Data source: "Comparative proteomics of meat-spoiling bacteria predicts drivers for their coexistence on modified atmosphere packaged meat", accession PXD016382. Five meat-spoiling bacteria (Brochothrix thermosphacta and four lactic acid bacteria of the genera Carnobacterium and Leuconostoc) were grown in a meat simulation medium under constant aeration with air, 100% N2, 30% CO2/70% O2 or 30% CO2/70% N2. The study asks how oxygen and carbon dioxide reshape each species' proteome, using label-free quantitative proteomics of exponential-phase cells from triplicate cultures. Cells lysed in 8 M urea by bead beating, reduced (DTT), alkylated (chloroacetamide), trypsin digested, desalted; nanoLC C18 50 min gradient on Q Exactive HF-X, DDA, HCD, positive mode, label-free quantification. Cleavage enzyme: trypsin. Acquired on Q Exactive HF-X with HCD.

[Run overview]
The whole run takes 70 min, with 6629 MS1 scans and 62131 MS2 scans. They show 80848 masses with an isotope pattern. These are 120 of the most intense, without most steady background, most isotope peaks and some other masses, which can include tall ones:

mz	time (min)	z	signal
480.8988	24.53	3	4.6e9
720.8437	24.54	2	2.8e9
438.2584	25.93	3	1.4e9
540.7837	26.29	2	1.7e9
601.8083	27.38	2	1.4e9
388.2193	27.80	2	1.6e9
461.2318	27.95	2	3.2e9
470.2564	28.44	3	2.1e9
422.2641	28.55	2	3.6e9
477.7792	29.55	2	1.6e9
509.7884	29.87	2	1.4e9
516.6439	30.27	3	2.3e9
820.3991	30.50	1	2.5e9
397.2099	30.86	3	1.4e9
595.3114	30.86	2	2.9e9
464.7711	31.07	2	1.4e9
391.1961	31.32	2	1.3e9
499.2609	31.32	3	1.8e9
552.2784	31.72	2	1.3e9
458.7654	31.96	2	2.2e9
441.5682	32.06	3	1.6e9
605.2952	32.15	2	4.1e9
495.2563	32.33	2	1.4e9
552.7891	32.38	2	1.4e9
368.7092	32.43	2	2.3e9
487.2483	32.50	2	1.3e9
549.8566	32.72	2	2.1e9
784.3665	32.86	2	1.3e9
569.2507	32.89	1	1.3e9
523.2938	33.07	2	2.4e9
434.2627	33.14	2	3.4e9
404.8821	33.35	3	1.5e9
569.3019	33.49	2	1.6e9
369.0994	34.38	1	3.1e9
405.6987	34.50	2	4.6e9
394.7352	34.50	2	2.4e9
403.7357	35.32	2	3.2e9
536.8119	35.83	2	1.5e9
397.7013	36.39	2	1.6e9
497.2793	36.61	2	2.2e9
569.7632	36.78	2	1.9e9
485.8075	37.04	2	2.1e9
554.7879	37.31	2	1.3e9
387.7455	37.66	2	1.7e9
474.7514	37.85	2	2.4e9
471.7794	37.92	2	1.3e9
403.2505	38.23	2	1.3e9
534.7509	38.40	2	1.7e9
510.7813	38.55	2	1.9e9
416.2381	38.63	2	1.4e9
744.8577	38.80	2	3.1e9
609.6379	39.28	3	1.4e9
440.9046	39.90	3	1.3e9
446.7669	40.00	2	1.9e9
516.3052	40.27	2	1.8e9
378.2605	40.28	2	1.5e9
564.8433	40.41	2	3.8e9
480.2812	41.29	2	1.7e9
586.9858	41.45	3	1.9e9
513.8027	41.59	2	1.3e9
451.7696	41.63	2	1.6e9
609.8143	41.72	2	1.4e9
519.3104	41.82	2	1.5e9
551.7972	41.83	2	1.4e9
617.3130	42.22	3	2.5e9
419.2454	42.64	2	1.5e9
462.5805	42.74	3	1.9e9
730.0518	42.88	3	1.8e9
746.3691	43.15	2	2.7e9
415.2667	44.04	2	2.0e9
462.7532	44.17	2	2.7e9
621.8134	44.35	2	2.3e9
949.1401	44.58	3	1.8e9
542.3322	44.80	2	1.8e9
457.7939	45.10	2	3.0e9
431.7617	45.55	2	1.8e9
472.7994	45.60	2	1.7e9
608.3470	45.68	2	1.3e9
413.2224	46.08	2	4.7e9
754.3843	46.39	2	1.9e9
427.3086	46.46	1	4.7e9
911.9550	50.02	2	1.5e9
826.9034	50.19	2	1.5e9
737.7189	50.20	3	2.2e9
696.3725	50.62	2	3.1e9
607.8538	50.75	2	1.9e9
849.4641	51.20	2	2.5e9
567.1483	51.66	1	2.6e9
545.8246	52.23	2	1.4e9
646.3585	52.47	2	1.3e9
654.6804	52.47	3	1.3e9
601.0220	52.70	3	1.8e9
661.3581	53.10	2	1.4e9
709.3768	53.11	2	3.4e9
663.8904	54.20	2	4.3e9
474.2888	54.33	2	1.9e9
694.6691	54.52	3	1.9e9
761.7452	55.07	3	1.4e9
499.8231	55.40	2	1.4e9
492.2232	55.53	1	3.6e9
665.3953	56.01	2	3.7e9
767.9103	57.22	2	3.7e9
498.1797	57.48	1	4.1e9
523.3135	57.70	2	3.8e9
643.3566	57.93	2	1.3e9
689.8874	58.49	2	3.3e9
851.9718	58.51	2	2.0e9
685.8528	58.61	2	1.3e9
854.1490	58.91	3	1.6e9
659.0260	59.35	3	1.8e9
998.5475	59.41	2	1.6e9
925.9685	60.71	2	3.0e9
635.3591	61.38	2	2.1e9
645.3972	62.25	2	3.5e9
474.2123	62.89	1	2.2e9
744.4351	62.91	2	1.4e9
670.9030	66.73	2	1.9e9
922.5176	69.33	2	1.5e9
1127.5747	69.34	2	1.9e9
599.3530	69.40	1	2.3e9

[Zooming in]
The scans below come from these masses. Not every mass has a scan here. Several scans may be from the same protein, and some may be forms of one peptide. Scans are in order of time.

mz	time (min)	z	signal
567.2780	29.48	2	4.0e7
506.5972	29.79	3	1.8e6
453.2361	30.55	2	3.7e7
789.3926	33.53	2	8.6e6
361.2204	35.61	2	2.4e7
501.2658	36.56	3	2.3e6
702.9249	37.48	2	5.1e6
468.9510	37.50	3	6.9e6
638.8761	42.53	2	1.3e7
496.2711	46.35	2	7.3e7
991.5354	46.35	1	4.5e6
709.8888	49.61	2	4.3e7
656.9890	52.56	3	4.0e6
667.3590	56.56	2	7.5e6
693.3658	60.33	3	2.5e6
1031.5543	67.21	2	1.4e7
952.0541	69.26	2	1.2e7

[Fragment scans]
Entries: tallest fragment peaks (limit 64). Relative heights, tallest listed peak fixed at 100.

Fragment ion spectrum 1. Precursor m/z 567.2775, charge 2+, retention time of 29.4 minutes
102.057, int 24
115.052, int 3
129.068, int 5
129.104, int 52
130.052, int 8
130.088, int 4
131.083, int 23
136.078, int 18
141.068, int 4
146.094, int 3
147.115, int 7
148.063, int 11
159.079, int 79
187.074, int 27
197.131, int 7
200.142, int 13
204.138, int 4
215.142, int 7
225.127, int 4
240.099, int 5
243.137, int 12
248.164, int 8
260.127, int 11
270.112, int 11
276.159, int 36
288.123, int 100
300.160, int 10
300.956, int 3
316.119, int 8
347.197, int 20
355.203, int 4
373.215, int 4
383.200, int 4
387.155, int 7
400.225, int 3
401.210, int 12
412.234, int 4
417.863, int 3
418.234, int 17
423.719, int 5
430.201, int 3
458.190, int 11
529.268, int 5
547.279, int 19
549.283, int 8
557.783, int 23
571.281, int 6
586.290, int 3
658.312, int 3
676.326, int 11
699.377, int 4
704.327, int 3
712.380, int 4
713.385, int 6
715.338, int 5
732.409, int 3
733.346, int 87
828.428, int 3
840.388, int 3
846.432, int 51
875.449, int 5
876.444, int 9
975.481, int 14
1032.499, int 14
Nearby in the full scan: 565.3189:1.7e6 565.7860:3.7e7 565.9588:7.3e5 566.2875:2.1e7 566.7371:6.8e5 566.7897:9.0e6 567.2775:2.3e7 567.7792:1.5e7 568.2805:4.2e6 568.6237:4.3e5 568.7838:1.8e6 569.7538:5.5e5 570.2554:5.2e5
Fragment annotation: y1 +E (148.063); y2 +K (276.159); y3 +A (347.197); y4 +A (418.234); y5 +E (547.279); y6 +E (676.326); y7 +G (733.346); y8 +L (846.432); y8^2 (423.719); y9 +E (975.481); y10 +G (1032.499); b2 +TG (159.079); b3 +E (288.123); b4 +L (401.210); y1-H2O (130.052); y4-H2O (400.225); y5-H2O (529.268); y6-H2O (658.312); y7-H2O (715.338); y8-H2O (828.428); b2-H2O (141.068); b3-H2O (270.112); b4-H2O (383.200); b9-H2O (840.388); a2 (131.083); a3 (260.127); a4 (373.215); int(GE) (187.074); int(AK) (200.142); int(EL-CO) (215.142); int(EL-H2O) (225.127); int(EL) (243.137); int(GEL) (300.160); int(GEE) (316.119); int(GEEA) (387.155); imm(E) (102.057)
Likeliest peptide: TGELGEEAAKE
Match probability: 99%
Protein: Phage major tail protein, TP901-1 family (RAK27_06050, A0AAW9K1I5)

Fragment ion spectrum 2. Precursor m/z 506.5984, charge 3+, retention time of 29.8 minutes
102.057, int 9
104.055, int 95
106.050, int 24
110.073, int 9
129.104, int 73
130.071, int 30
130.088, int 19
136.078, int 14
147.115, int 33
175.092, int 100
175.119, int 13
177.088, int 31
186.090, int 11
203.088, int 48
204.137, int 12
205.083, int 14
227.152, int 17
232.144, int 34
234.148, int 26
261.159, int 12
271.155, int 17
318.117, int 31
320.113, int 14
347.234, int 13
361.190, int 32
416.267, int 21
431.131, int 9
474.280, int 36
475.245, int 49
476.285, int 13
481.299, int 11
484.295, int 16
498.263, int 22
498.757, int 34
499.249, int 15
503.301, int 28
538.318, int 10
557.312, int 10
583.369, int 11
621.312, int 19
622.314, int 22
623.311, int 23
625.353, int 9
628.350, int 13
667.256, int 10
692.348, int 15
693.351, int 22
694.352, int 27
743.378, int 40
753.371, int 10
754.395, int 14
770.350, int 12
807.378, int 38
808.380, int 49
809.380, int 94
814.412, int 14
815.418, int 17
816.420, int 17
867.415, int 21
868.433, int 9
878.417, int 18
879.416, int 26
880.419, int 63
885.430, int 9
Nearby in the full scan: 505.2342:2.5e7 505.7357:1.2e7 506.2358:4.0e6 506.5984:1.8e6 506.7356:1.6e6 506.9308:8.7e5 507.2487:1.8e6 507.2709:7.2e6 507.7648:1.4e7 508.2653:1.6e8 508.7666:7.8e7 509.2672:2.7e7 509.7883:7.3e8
Fragment annotation: y1 +R (175.119); y4 +GLA (416.267); y5 +S (503.301); b2 +RN (271.155); b4 +PI (481.299); b5 +G (538.318); b6 +S (625.353); b7 +E (754.395); b8 +N (868.433); b4-H2O^2 (232.144); imm(E) (102.057); imm(M) (104.055)
Likeliest peptide: RNPIGSENM[+15.9949]SGLAR
Match probability: 90%
Protein: Adenylosuccinate lyase (purB, A0AAW9K0A9)
Likely interfering peptide: MADAM[+15.9949]IEGR (2+), giving b2 (203.088); b3 (318.117); y3 (361.190); y5 (621.312); y6 (692.348); y7 (807.378); y8 (878.417)

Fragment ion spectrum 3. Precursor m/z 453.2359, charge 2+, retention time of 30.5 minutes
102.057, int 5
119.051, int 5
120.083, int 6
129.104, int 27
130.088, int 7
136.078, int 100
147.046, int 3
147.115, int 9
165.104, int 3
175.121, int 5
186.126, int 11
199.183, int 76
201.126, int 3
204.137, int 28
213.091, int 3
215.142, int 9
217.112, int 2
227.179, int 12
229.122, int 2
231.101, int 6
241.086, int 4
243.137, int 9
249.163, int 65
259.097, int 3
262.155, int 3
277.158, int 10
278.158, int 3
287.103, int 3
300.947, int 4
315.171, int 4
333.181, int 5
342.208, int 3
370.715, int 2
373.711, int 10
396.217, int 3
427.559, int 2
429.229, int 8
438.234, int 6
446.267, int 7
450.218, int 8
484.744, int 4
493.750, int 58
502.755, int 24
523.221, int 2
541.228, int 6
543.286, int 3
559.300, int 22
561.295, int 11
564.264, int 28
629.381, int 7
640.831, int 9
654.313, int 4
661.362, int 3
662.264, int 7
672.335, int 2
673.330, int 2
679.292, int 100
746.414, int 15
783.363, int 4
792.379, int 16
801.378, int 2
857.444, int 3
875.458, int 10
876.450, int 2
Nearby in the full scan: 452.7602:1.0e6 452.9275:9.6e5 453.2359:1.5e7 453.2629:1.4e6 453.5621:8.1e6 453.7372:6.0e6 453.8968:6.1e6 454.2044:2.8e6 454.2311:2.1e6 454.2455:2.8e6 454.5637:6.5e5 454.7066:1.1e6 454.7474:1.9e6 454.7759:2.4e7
Fragment annotation: y1 +R (175.121); y2 +S (262.155); y4 +GM (450.218); y5 +N (564.264); y6 +D (679.292); y7 +I (792.379); b2 +LI (227.179); b3 +D (342.208); y6-NH3 (662.264); a2 (199.183); int(DNG) (287.103)
Likeliest peptide: LIDNGMSR
Match probability: 99%
Protein: Adenylosuccinate lyase (purB, A0AAW9K0A9)

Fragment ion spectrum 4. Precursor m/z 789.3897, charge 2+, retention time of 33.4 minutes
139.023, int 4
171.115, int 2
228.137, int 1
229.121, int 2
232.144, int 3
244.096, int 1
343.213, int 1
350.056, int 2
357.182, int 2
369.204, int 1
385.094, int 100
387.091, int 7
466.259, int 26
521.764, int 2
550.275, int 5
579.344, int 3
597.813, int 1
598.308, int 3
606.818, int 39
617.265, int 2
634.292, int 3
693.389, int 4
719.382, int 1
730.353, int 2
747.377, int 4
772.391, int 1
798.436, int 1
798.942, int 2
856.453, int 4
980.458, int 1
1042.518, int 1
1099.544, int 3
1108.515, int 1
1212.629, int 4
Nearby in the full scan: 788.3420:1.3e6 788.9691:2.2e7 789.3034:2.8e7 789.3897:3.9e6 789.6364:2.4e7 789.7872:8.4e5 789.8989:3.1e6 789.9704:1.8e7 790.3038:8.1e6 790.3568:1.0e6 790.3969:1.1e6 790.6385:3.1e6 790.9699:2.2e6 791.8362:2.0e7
Fragment annotation: y3 +PAR (343.213); y9 (980.458); y10 +Q (1108.515); b2 +VE (229.121)
Likeliest peptide: VELQQNTDGSYPAR
Match probability: 90%
Protein: Phage major tail protein, TP901-1 family (RAK27_06050, A0AAW9K1I5)

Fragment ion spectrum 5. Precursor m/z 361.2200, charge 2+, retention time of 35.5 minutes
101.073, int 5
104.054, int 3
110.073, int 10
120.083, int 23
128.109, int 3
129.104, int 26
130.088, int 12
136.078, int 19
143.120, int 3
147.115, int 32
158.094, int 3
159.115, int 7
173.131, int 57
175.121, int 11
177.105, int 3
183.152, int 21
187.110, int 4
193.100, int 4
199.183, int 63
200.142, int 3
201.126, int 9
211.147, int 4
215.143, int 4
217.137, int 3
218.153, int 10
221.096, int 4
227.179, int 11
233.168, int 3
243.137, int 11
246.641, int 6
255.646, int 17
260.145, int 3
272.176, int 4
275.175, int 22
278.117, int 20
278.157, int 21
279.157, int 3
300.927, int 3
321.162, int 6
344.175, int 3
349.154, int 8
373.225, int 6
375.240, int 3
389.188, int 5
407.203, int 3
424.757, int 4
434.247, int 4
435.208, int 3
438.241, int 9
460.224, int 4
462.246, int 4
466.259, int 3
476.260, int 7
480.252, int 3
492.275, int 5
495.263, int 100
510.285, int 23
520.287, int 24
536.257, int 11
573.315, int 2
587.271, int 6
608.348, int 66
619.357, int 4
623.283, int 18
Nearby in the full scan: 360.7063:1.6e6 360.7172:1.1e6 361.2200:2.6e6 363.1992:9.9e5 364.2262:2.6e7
Fragment annotation: y1 +K (147.115); y2 +A (218.153); y3 +G (275.175); y4 +Y (438.241); y5 +G (495.263); y6 +L (608.348); b2 +IL (227.179); y1-H2O (129.104); y1-NH3 (130.088); y2-H2O (200.142); y2-NH3 (201.126); a2 (199.183); int(GY-CO) (193.100); int(GY) (221.096); int(GYG) (278.117); int(GYGA) (349.154); imm(Y) (136.078)
Likeliest peptide: ILGYGAK
Match probability: 99%
Protein: Phage major tail protein, TP901-1 family (RAK27_06050, A0AAW9K1I5)

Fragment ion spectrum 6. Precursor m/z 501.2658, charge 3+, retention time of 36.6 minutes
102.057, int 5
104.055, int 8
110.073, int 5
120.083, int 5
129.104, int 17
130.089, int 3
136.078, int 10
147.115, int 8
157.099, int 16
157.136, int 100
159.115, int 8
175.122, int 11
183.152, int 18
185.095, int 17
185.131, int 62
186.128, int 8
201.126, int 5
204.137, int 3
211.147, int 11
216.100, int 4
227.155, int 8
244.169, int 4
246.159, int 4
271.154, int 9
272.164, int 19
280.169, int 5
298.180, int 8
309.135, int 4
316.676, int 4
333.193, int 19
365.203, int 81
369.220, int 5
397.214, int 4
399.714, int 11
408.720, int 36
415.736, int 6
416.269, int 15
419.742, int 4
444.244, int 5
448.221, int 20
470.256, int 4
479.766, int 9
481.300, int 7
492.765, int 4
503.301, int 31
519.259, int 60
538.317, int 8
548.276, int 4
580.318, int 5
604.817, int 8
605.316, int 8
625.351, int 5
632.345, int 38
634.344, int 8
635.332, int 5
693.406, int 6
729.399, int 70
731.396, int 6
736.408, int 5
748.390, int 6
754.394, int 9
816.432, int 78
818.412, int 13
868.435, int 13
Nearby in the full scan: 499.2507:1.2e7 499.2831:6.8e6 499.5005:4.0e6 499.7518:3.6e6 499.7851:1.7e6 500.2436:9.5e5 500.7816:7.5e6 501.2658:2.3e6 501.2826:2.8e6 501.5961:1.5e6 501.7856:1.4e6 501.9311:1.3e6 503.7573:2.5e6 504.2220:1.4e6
Relative to scan 2, this peptide measures about 16.00 Da lighter. Recurring here: that scan's b4, b5, b6, b7, b8, y1, y4 and y5.
Fragment annotation: y1 +R (175.122); y2 +A (246.159); y4 +GL (416.269); y5 +S (503.301); y6 +M (634.344); y7 +N (748.390); b2 +RN (271.154); b4 +PI (481.300); b5 +G (538.317); b6 +S (625.351); b7 +E (754.394); b8 +N (868.435); imm(E) (102.057); imm(M) (104.055)
Likeliest peptide: RNPIGSENMSGLAR
Match probability: 90%
Protein: Adenylosuccinate lyase (purB, A0AAW9K0A9)

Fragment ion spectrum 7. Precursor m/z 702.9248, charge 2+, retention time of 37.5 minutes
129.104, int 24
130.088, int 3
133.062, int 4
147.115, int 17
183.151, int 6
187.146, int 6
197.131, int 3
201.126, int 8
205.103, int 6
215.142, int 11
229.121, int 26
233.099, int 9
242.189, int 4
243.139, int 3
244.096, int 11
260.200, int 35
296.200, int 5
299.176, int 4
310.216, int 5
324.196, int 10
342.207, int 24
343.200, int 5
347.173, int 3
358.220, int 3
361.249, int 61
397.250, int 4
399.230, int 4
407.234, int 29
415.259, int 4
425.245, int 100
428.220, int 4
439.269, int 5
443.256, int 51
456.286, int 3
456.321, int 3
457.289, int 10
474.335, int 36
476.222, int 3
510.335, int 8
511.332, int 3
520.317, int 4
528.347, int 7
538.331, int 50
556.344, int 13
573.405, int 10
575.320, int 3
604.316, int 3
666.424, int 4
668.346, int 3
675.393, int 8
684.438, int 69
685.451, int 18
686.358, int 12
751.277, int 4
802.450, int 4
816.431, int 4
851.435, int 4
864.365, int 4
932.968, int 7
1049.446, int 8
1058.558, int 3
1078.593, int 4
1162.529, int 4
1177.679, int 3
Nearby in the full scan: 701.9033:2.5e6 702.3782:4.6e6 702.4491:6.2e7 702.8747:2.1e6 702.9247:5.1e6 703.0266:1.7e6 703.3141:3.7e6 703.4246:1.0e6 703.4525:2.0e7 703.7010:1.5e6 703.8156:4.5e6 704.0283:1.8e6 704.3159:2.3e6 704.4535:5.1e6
Fragment annotation: y1 +K (147.115); y6 (575.320); y8 +VQ (802.450); y10 +YL (1078.593); y11 +V (1177.679); y1-H2O (129.104); y1-NH3 (130.088); y2-NH3 (201.126); y7-NH3 (686.358); b3-NH3 (310.216)
Likeliest peptide: KVVYLVQATNAAK
Match probability: 90%
Protein: Phage major tail protein, TP901-1 family (RAK27_06050, A0AAW9K1I5)
Likely interfering peptide: DQLGQLC[+57.0215]EDGDR (2+), giving b2 (244.096); y3 (347.173); y6 (751.277); y7 (864.365); y9 (1049.446); y10 (1162.529)

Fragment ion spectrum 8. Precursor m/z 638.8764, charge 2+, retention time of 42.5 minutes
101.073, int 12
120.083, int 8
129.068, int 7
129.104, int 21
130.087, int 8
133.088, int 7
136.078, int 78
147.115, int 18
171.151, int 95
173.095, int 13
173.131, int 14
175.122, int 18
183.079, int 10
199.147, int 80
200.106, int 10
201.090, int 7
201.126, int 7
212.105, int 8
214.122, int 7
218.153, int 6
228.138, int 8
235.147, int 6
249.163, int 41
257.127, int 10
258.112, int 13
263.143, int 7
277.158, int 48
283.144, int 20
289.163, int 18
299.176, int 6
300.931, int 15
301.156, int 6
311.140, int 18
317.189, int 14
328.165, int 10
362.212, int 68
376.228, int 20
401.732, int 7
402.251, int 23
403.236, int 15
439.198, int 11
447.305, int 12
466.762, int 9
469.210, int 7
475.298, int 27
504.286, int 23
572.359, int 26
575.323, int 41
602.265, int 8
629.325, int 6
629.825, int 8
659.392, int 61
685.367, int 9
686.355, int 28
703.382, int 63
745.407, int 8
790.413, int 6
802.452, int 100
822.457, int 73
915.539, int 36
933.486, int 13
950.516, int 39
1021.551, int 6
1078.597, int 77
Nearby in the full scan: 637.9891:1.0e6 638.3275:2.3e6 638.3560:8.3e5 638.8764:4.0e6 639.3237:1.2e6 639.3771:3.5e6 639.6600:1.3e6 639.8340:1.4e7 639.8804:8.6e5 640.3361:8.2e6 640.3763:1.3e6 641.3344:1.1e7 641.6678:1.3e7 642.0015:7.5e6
Against scan 7, the neutral mass is about 128.10 Da lighter. Shared peaks include that scan's y1, y6, y8 and y10.
Fragment annotation: y1 +K (147.115); y2 +A (218.153); y4 +NA (403.236); y5 +T (504.286); y6 +A (575.323); y7 +Q (703.382); y8 +V (802.452); y8^2 (401.732); y9 +L (915.539); y10 +Y (1078.597); b2 +VV (199.147); b3 +Y (362.212); b4 +L (475.298); y1-H2O (129.104); y1-NH3 (130.087); y2-NH3 (201.126); y7-H2O (685.367); y7-NH3 (686.355); a2 (171.151); a4 (447.305); int(AT) (173.095); int(QA) (200.106); int(VQ) (228.138); int(VY-CO) (235.147); int(YL-CO) (249.163); int(NAA) (257.127); int(VY) (263.143); int(YL) (277.158); int(QAT-H2O) (283.144); int(VQA) (299.176); int(QAT) (301.156); int(VYL) (376.228); imm(Q) (101.073); imm(Y) (136.078)
Likeliest peptide: VVYLVQATNAAK
Match probability: 99%
Protein: Phage major tail protein, TP901-1 family (RAK27_06050, A0AAW9K1I5)
Likely interfering peptide: EAGAQYSGILGGR (2+), giving y1 (175.122); b2 (201.090); b3 (258.112); y4 (402.251); y6 (572.359); y7 (659.392); y8 (822.457); y9 (950.516); y10 (1021.551)

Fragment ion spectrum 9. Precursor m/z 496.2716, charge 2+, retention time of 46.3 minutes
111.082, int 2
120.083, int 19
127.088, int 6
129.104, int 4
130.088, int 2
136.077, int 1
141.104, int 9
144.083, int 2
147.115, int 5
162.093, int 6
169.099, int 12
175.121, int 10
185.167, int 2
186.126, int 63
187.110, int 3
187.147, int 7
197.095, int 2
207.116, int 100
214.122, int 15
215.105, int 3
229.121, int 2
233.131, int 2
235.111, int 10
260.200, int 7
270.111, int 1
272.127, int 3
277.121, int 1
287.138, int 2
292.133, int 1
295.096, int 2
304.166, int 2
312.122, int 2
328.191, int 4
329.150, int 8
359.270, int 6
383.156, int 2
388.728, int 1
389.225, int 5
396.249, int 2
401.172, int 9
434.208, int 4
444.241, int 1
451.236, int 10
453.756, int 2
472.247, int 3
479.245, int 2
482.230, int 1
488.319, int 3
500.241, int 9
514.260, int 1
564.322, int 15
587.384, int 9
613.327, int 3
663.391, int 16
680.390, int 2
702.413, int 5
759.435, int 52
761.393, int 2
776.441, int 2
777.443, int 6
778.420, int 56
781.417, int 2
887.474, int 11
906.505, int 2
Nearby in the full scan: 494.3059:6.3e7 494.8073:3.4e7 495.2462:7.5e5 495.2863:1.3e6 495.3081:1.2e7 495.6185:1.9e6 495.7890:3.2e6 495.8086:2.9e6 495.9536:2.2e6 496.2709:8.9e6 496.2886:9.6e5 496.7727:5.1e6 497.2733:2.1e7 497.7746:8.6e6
Fragment annotation: y1 +R (175.121); y2 +E (304.166); y3 +F (451.236); y4 +I (564.322); y5 +V (663.391); y6 +D (778.420); b2 +NV (214.122); b3 +D (329.150); y2-NH3 (287.138); y3-NH3 (434.208); y6-NH3 (761.393); b2-NH3 (197.095); b3-NH3 (312.122); a2 (186.126); int(VD-CO) (187.110); int(VD) (215.105); int(FE) (277.121); int(DVI) (328.191); imm(F) (120.083)
Likeliest peptide: NVDVIFER
Match probability: 99%
Protein: Adenylosuccinate lyase (purB, A0AAW9K0A9)

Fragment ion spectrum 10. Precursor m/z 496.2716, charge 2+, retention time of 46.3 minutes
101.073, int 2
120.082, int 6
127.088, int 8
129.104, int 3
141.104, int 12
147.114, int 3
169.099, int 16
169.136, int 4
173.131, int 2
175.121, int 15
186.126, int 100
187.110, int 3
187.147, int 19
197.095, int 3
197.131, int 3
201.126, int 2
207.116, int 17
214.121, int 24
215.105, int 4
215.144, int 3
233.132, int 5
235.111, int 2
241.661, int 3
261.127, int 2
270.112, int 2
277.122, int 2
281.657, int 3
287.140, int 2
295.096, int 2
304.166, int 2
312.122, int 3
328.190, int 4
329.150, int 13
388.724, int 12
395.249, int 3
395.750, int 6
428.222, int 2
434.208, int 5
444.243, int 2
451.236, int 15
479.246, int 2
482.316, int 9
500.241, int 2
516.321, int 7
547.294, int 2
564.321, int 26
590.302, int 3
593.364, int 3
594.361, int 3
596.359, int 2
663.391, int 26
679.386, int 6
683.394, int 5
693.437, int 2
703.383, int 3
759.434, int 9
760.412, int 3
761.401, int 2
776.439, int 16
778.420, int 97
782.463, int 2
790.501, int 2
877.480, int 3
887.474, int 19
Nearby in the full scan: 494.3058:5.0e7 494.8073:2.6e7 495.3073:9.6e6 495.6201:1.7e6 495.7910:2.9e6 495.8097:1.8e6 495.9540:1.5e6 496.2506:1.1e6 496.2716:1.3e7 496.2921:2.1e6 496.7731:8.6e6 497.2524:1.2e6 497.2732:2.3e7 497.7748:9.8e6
Same precursor as scan 9 and at about the same time. Recurring here: that scan's b2, b3, y1, y2, y3, y4, y5 and y6.
Fragment annotation: y1 +R (175.121); y2 +E (304.166); y3 +F (451.236); y4 +I (564.321); y5 +V (663.391); y6 +D (778.420); b2 +NV (214.121); b3 +D (329.150); b4 +V (428.222); y2-NH3 (287.140); y3-NH3 (434.208); y4-NH3 (547.294); y6-H2O (760.412); b2-NH3 (197.095); b3-NH3 (312.122); a2 (186.126); int(VD-CO) (187.110); int(VD) (215.105); int(FE) (277.122); int(DVI) (328.190); imm(F) (120.082)
Likeliest peptide: NVDVIFER
Match probability: 99%
Protein: Adenylosuccinate lyase (purB, A0AAW9K0A9)
Likely interfering peptide: GKDFAAIVSNPPIR (3+), giving y4 (482.316); b6 (590.302); y5 (596.359); y6 (683.394); b7 (703.383); y7 (782.463)

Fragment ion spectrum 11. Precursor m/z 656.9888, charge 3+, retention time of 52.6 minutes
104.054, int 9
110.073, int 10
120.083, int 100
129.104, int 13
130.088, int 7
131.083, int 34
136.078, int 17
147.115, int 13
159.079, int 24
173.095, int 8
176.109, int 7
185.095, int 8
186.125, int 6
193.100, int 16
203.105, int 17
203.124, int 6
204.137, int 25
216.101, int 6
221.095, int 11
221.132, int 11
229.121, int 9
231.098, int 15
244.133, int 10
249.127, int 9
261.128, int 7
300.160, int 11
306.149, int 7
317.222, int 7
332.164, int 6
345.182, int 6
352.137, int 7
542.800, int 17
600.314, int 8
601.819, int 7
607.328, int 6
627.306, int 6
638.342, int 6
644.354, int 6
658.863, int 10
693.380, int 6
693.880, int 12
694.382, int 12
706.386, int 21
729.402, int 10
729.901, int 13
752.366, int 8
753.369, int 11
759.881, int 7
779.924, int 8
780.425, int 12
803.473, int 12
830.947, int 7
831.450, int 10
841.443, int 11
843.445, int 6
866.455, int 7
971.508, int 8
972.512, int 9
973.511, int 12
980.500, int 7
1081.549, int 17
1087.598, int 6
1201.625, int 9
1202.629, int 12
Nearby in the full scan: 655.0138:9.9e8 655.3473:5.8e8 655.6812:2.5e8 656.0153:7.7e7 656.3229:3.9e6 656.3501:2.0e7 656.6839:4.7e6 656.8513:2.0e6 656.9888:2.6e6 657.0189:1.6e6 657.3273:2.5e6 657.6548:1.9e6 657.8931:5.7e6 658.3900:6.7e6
Fragment annotation: y4 (627.306); y6 +TL (841.443); y12^2 (759.881); b2 +GY (221.095); b3 +M (352.137); a2 (193.100); imm(M) (104.054); imm(H) (110.073); imm(Y) (136.078)
Likeliest peptide: GYMVTAYENVTLWHER
Match probability: 90%
Protein: Adenylosuccinate lyase (purB, A0AAW9K0A9)

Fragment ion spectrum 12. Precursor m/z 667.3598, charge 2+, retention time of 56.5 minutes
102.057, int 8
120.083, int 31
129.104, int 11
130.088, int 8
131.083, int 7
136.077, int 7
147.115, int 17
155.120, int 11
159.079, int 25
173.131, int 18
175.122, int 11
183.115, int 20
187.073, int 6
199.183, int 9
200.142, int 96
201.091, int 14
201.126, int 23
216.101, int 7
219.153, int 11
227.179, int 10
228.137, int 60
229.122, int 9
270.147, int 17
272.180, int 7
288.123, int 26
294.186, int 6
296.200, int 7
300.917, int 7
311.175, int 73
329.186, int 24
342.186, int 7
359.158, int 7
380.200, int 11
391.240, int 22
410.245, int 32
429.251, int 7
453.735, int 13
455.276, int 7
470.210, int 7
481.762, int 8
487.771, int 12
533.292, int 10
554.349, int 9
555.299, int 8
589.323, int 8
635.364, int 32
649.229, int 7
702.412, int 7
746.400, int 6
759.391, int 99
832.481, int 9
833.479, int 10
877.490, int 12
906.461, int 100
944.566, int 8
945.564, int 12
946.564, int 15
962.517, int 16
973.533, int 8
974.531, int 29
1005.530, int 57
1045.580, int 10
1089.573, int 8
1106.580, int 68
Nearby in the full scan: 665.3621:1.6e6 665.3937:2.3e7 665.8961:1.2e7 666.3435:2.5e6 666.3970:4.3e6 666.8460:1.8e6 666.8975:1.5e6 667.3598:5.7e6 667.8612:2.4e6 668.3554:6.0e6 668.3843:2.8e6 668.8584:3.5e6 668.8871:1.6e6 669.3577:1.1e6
Fragment annotation: y1 +R (175.122); y4 +NML (533.292); y6 +PE (759.391); y6^2 (380.200); y7 +F (906.461); y7^2 (453.735); y8 +V (1005.530); y9 +T (1106.580); b2 +NL (228.137); b3 +T (329.186); b3-H2O (311.175); b4-H2O (410.245); a2 (200.142); int(TV-CO) (173.131); int(TV-H2O) (183.115); int(TV) (201.126); imm(E) (102.057); imm(F) (120.083)
Likeliest peptide: NLTVFPENMLR
Match probability: 99%
Protein: Adenylosuccinate lyase (purB, A0AAW9K0A9)
Likely interfering peptide: TGEAPDWALPFK (2+), giving y1 (147.115); b2 (159.079); b3 (288.123); y2 (294.186); b4 (359.158); y3 (391.240); y8 (973.533)

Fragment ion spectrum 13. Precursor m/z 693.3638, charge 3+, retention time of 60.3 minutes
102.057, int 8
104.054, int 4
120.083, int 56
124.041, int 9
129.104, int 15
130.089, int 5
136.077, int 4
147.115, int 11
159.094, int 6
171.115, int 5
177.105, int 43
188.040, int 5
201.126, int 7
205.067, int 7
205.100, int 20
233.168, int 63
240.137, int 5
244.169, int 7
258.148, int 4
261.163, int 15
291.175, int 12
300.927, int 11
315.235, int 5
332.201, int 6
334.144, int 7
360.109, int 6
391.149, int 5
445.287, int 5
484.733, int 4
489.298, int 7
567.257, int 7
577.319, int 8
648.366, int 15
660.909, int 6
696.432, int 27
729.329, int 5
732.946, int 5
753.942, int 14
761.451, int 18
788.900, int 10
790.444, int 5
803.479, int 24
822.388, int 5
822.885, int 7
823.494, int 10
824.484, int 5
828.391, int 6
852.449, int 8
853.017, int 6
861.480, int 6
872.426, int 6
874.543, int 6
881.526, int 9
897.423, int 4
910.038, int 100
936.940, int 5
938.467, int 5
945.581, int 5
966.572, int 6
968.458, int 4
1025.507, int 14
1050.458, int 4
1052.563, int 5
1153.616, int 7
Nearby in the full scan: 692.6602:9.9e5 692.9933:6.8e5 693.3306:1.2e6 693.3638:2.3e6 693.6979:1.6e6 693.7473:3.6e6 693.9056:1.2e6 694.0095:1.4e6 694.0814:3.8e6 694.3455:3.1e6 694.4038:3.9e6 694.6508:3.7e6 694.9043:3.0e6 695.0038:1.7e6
Fragment annotation: y1 +K (147.115); y6 (648.366); y7 +I (761.451); y8 +L (874.543); y9 +A (945.581); b6 (729.329); b7 +V (828.391); b10^2 +SAM[+15.9949] (567.257); y1-H2O (129.104); y1-NH3 (130.089); y2-H2O (258.148); b8-H2O (897.423); b9-H2O (968.458); b9-H2O^2 (484.733); a2 (201.126); imm(E) (102.057); imm(M) (104.054); imm(Y) (136.077)
Likeliest peptide: DLHAEYVSAM[+15.9949]ALIATSIEK
Match probability: 90%
Protein: Adenylosuccinate lyase (purB, A0AAW9K0A9)

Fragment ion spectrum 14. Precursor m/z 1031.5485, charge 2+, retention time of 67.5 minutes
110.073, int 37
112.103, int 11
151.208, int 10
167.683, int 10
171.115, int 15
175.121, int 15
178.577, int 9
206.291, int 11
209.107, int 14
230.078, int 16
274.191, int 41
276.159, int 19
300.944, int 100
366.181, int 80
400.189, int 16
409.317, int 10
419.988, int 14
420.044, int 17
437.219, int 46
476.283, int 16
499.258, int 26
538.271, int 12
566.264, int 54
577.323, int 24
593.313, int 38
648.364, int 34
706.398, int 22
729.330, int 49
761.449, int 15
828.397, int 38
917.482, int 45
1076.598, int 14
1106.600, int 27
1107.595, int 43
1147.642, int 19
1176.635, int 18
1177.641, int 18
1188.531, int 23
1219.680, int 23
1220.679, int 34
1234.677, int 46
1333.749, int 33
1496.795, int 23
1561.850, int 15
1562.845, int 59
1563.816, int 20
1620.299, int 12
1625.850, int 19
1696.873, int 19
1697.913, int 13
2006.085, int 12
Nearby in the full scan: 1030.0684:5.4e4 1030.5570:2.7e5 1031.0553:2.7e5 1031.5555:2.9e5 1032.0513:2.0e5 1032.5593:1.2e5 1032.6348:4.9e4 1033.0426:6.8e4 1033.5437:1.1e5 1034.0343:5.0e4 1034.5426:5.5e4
Relative to scan 13, this peptide measures about 15.99 Da lighter. Recurring here: that scan's b6, b7, y6 and y7.
Fragment annotation: y2 +EK (276.159); y4 +SI (476.283); y5 +T (577.323); y6 +A (648.364); y7 +I (761.449); y10 +MAL (1076.598); y11 +A (1147.642); y12 +S (1234.677); y13 +V (1333.749); y14 +Y (1496.795); y15 +E (1625.850); y16 +A (1696.873); y17^2 +H (917.482); b3 +DLH (366.181); b4 +A (437.219); b5 +E (566.264); b6 +Y (729.330); b7 +V (828.397); b11 (1188.531); int(HA) (209.107); imm(H) (110.073)
Likeliest peptide: DLHAEYVSAMALIATSIEK
Match probability: 99%
Protein: Adenylosuccinate lyase (purB, A0AAW9K0A9)

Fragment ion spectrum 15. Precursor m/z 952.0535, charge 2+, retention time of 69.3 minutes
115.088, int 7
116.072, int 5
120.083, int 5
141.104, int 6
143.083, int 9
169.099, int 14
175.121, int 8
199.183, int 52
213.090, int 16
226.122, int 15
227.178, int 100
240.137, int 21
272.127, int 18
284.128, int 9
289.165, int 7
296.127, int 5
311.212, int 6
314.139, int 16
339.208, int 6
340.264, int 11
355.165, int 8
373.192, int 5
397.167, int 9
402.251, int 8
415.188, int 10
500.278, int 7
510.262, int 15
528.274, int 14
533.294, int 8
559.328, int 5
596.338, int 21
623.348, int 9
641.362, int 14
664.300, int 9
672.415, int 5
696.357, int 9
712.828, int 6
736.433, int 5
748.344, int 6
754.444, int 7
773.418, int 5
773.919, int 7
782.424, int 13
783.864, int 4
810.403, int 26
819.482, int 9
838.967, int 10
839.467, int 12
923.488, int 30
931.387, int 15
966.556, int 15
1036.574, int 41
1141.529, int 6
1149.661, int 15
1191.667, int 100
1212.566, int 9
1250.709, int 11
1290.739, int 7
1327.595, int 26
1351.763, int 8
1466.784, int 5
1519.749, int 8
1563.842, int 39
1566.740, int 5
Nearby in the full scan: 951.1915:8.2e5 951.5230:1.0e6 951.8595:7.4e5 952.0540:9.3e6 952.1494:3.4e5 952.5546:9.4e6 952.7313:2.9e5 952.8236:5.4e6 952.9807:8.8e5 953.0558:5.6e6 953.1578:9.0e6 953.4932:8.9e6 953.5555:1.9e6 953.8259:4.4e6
Fragment annotation: y1 +R (175.121); y2 +N (289.165); y3 +L (402.251); y4 +M (533.294); y5 +Y (696.357); y6 +N (810.403); y7 +L (923.488); y8 +L (1036.574); y9 +I (1149.661); y10 +T (1250.709); y11 +T (1351.763); y12 +D (1466.784); y13 +P (1563.842); y13^2 (782.424); y14^2 +L (838.967); b2 +II (227.178); b3 +L (340.264); b7 (754.444); y13-H2O^2 (773.418); b7-H2O (736.433); a2 (199.183); int(PD) (213.090); int(PDT-H2O) (296.127); int(PDT) (314.139); int(PDTT) (415.188); int(PDTTI) (528.274); int(PDTTIL) (641.362); y13-H2O^2+i (773.919); y14^2+i (839.467)
Likeliest peptide: IILPDTTILLNYMLNR
Match probability: 99%
Protein: Adenylosuccinate lyase (purB, A0AAW9K0A9)
Likely interfering peptide: FVWHMDDPLADPAAVPQFFLAEIAR (3+), giving y5 (559.328); y6 (672.415); y7 (819.482); b7 (931.387); y8 (966.556); b9 (1141.529); y10 (1191.667); b10 (1212.566); y11 (1290.739); b11 (1327.595)

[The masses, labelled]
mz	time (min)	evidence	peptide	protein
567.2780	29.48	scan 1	TGELGEEAAKE	Phage major tail protein, TP901-1 family (A0AAW9K1I5)
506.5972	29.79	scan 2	RNPIGSENM[+15.9949]SGLAR	purB
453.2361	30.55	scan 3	LIDNGMSR	purB
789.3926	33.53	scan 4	VELQQNTDGSYPAR	Phage major tail protein, TP901-1 family (A0AAW9K1I5)
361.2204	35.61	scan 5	ILGYGAK	Phage major tail protein, TP901-1 family (A0AAW9K1I5)
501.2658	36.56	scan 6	RNPIGSENMSGLAR	purB
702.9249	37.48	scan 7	KVVYLVQATNAAK	Phage major tail protein, TP901-1 family (A0AAW9K1I5)
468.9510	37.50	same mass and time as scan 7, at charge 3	KVVYLVQATNAAK	Phage major tail protein, TP901-1 family (A0AAW9K1I5)
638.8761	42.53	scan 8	VVYLVQATNAAK	Phage major tail protein, TP901-1 family (A0AAW9K1I5)
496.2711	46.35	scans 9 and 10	NVDVIFER	purB
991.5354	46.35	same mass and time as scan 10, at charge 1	NVDVIFER	purB
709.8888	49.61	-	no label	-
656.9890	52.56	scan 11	GYMVTAYENVTLWHER	purB
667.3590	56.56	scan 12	NLTVFPENMLR	purB
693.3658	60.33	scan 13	DLHAEYVSAM[+15.9949]ALIATSIEK	purB
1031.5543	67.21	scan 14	DLHAEYVSAMALIATSIEK	purB
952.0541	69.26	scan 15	IILPDTTILLNYMLNR	purB

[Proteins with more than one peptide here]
- Scans 1, 4, 5, 7 and 8: 5 peptides of Phage major tail protein, TP901-1 family (RAK27_06050, A0AAW9K1I5). These scans cover residues 10-22, 53-59, 94-107 and 164-174 of its 174 residues.
- Scans 2, 3, 6, 9, 10, 11, 12, 13, 14 and 15: 7 peptides of Adenylosuccinate lyase (purB, A0AAW9K0A9). These scans cover residues 217-235, 269-282, 286-301, 311-326, 333-343, 361-368 and 420-427 of its 432 residues.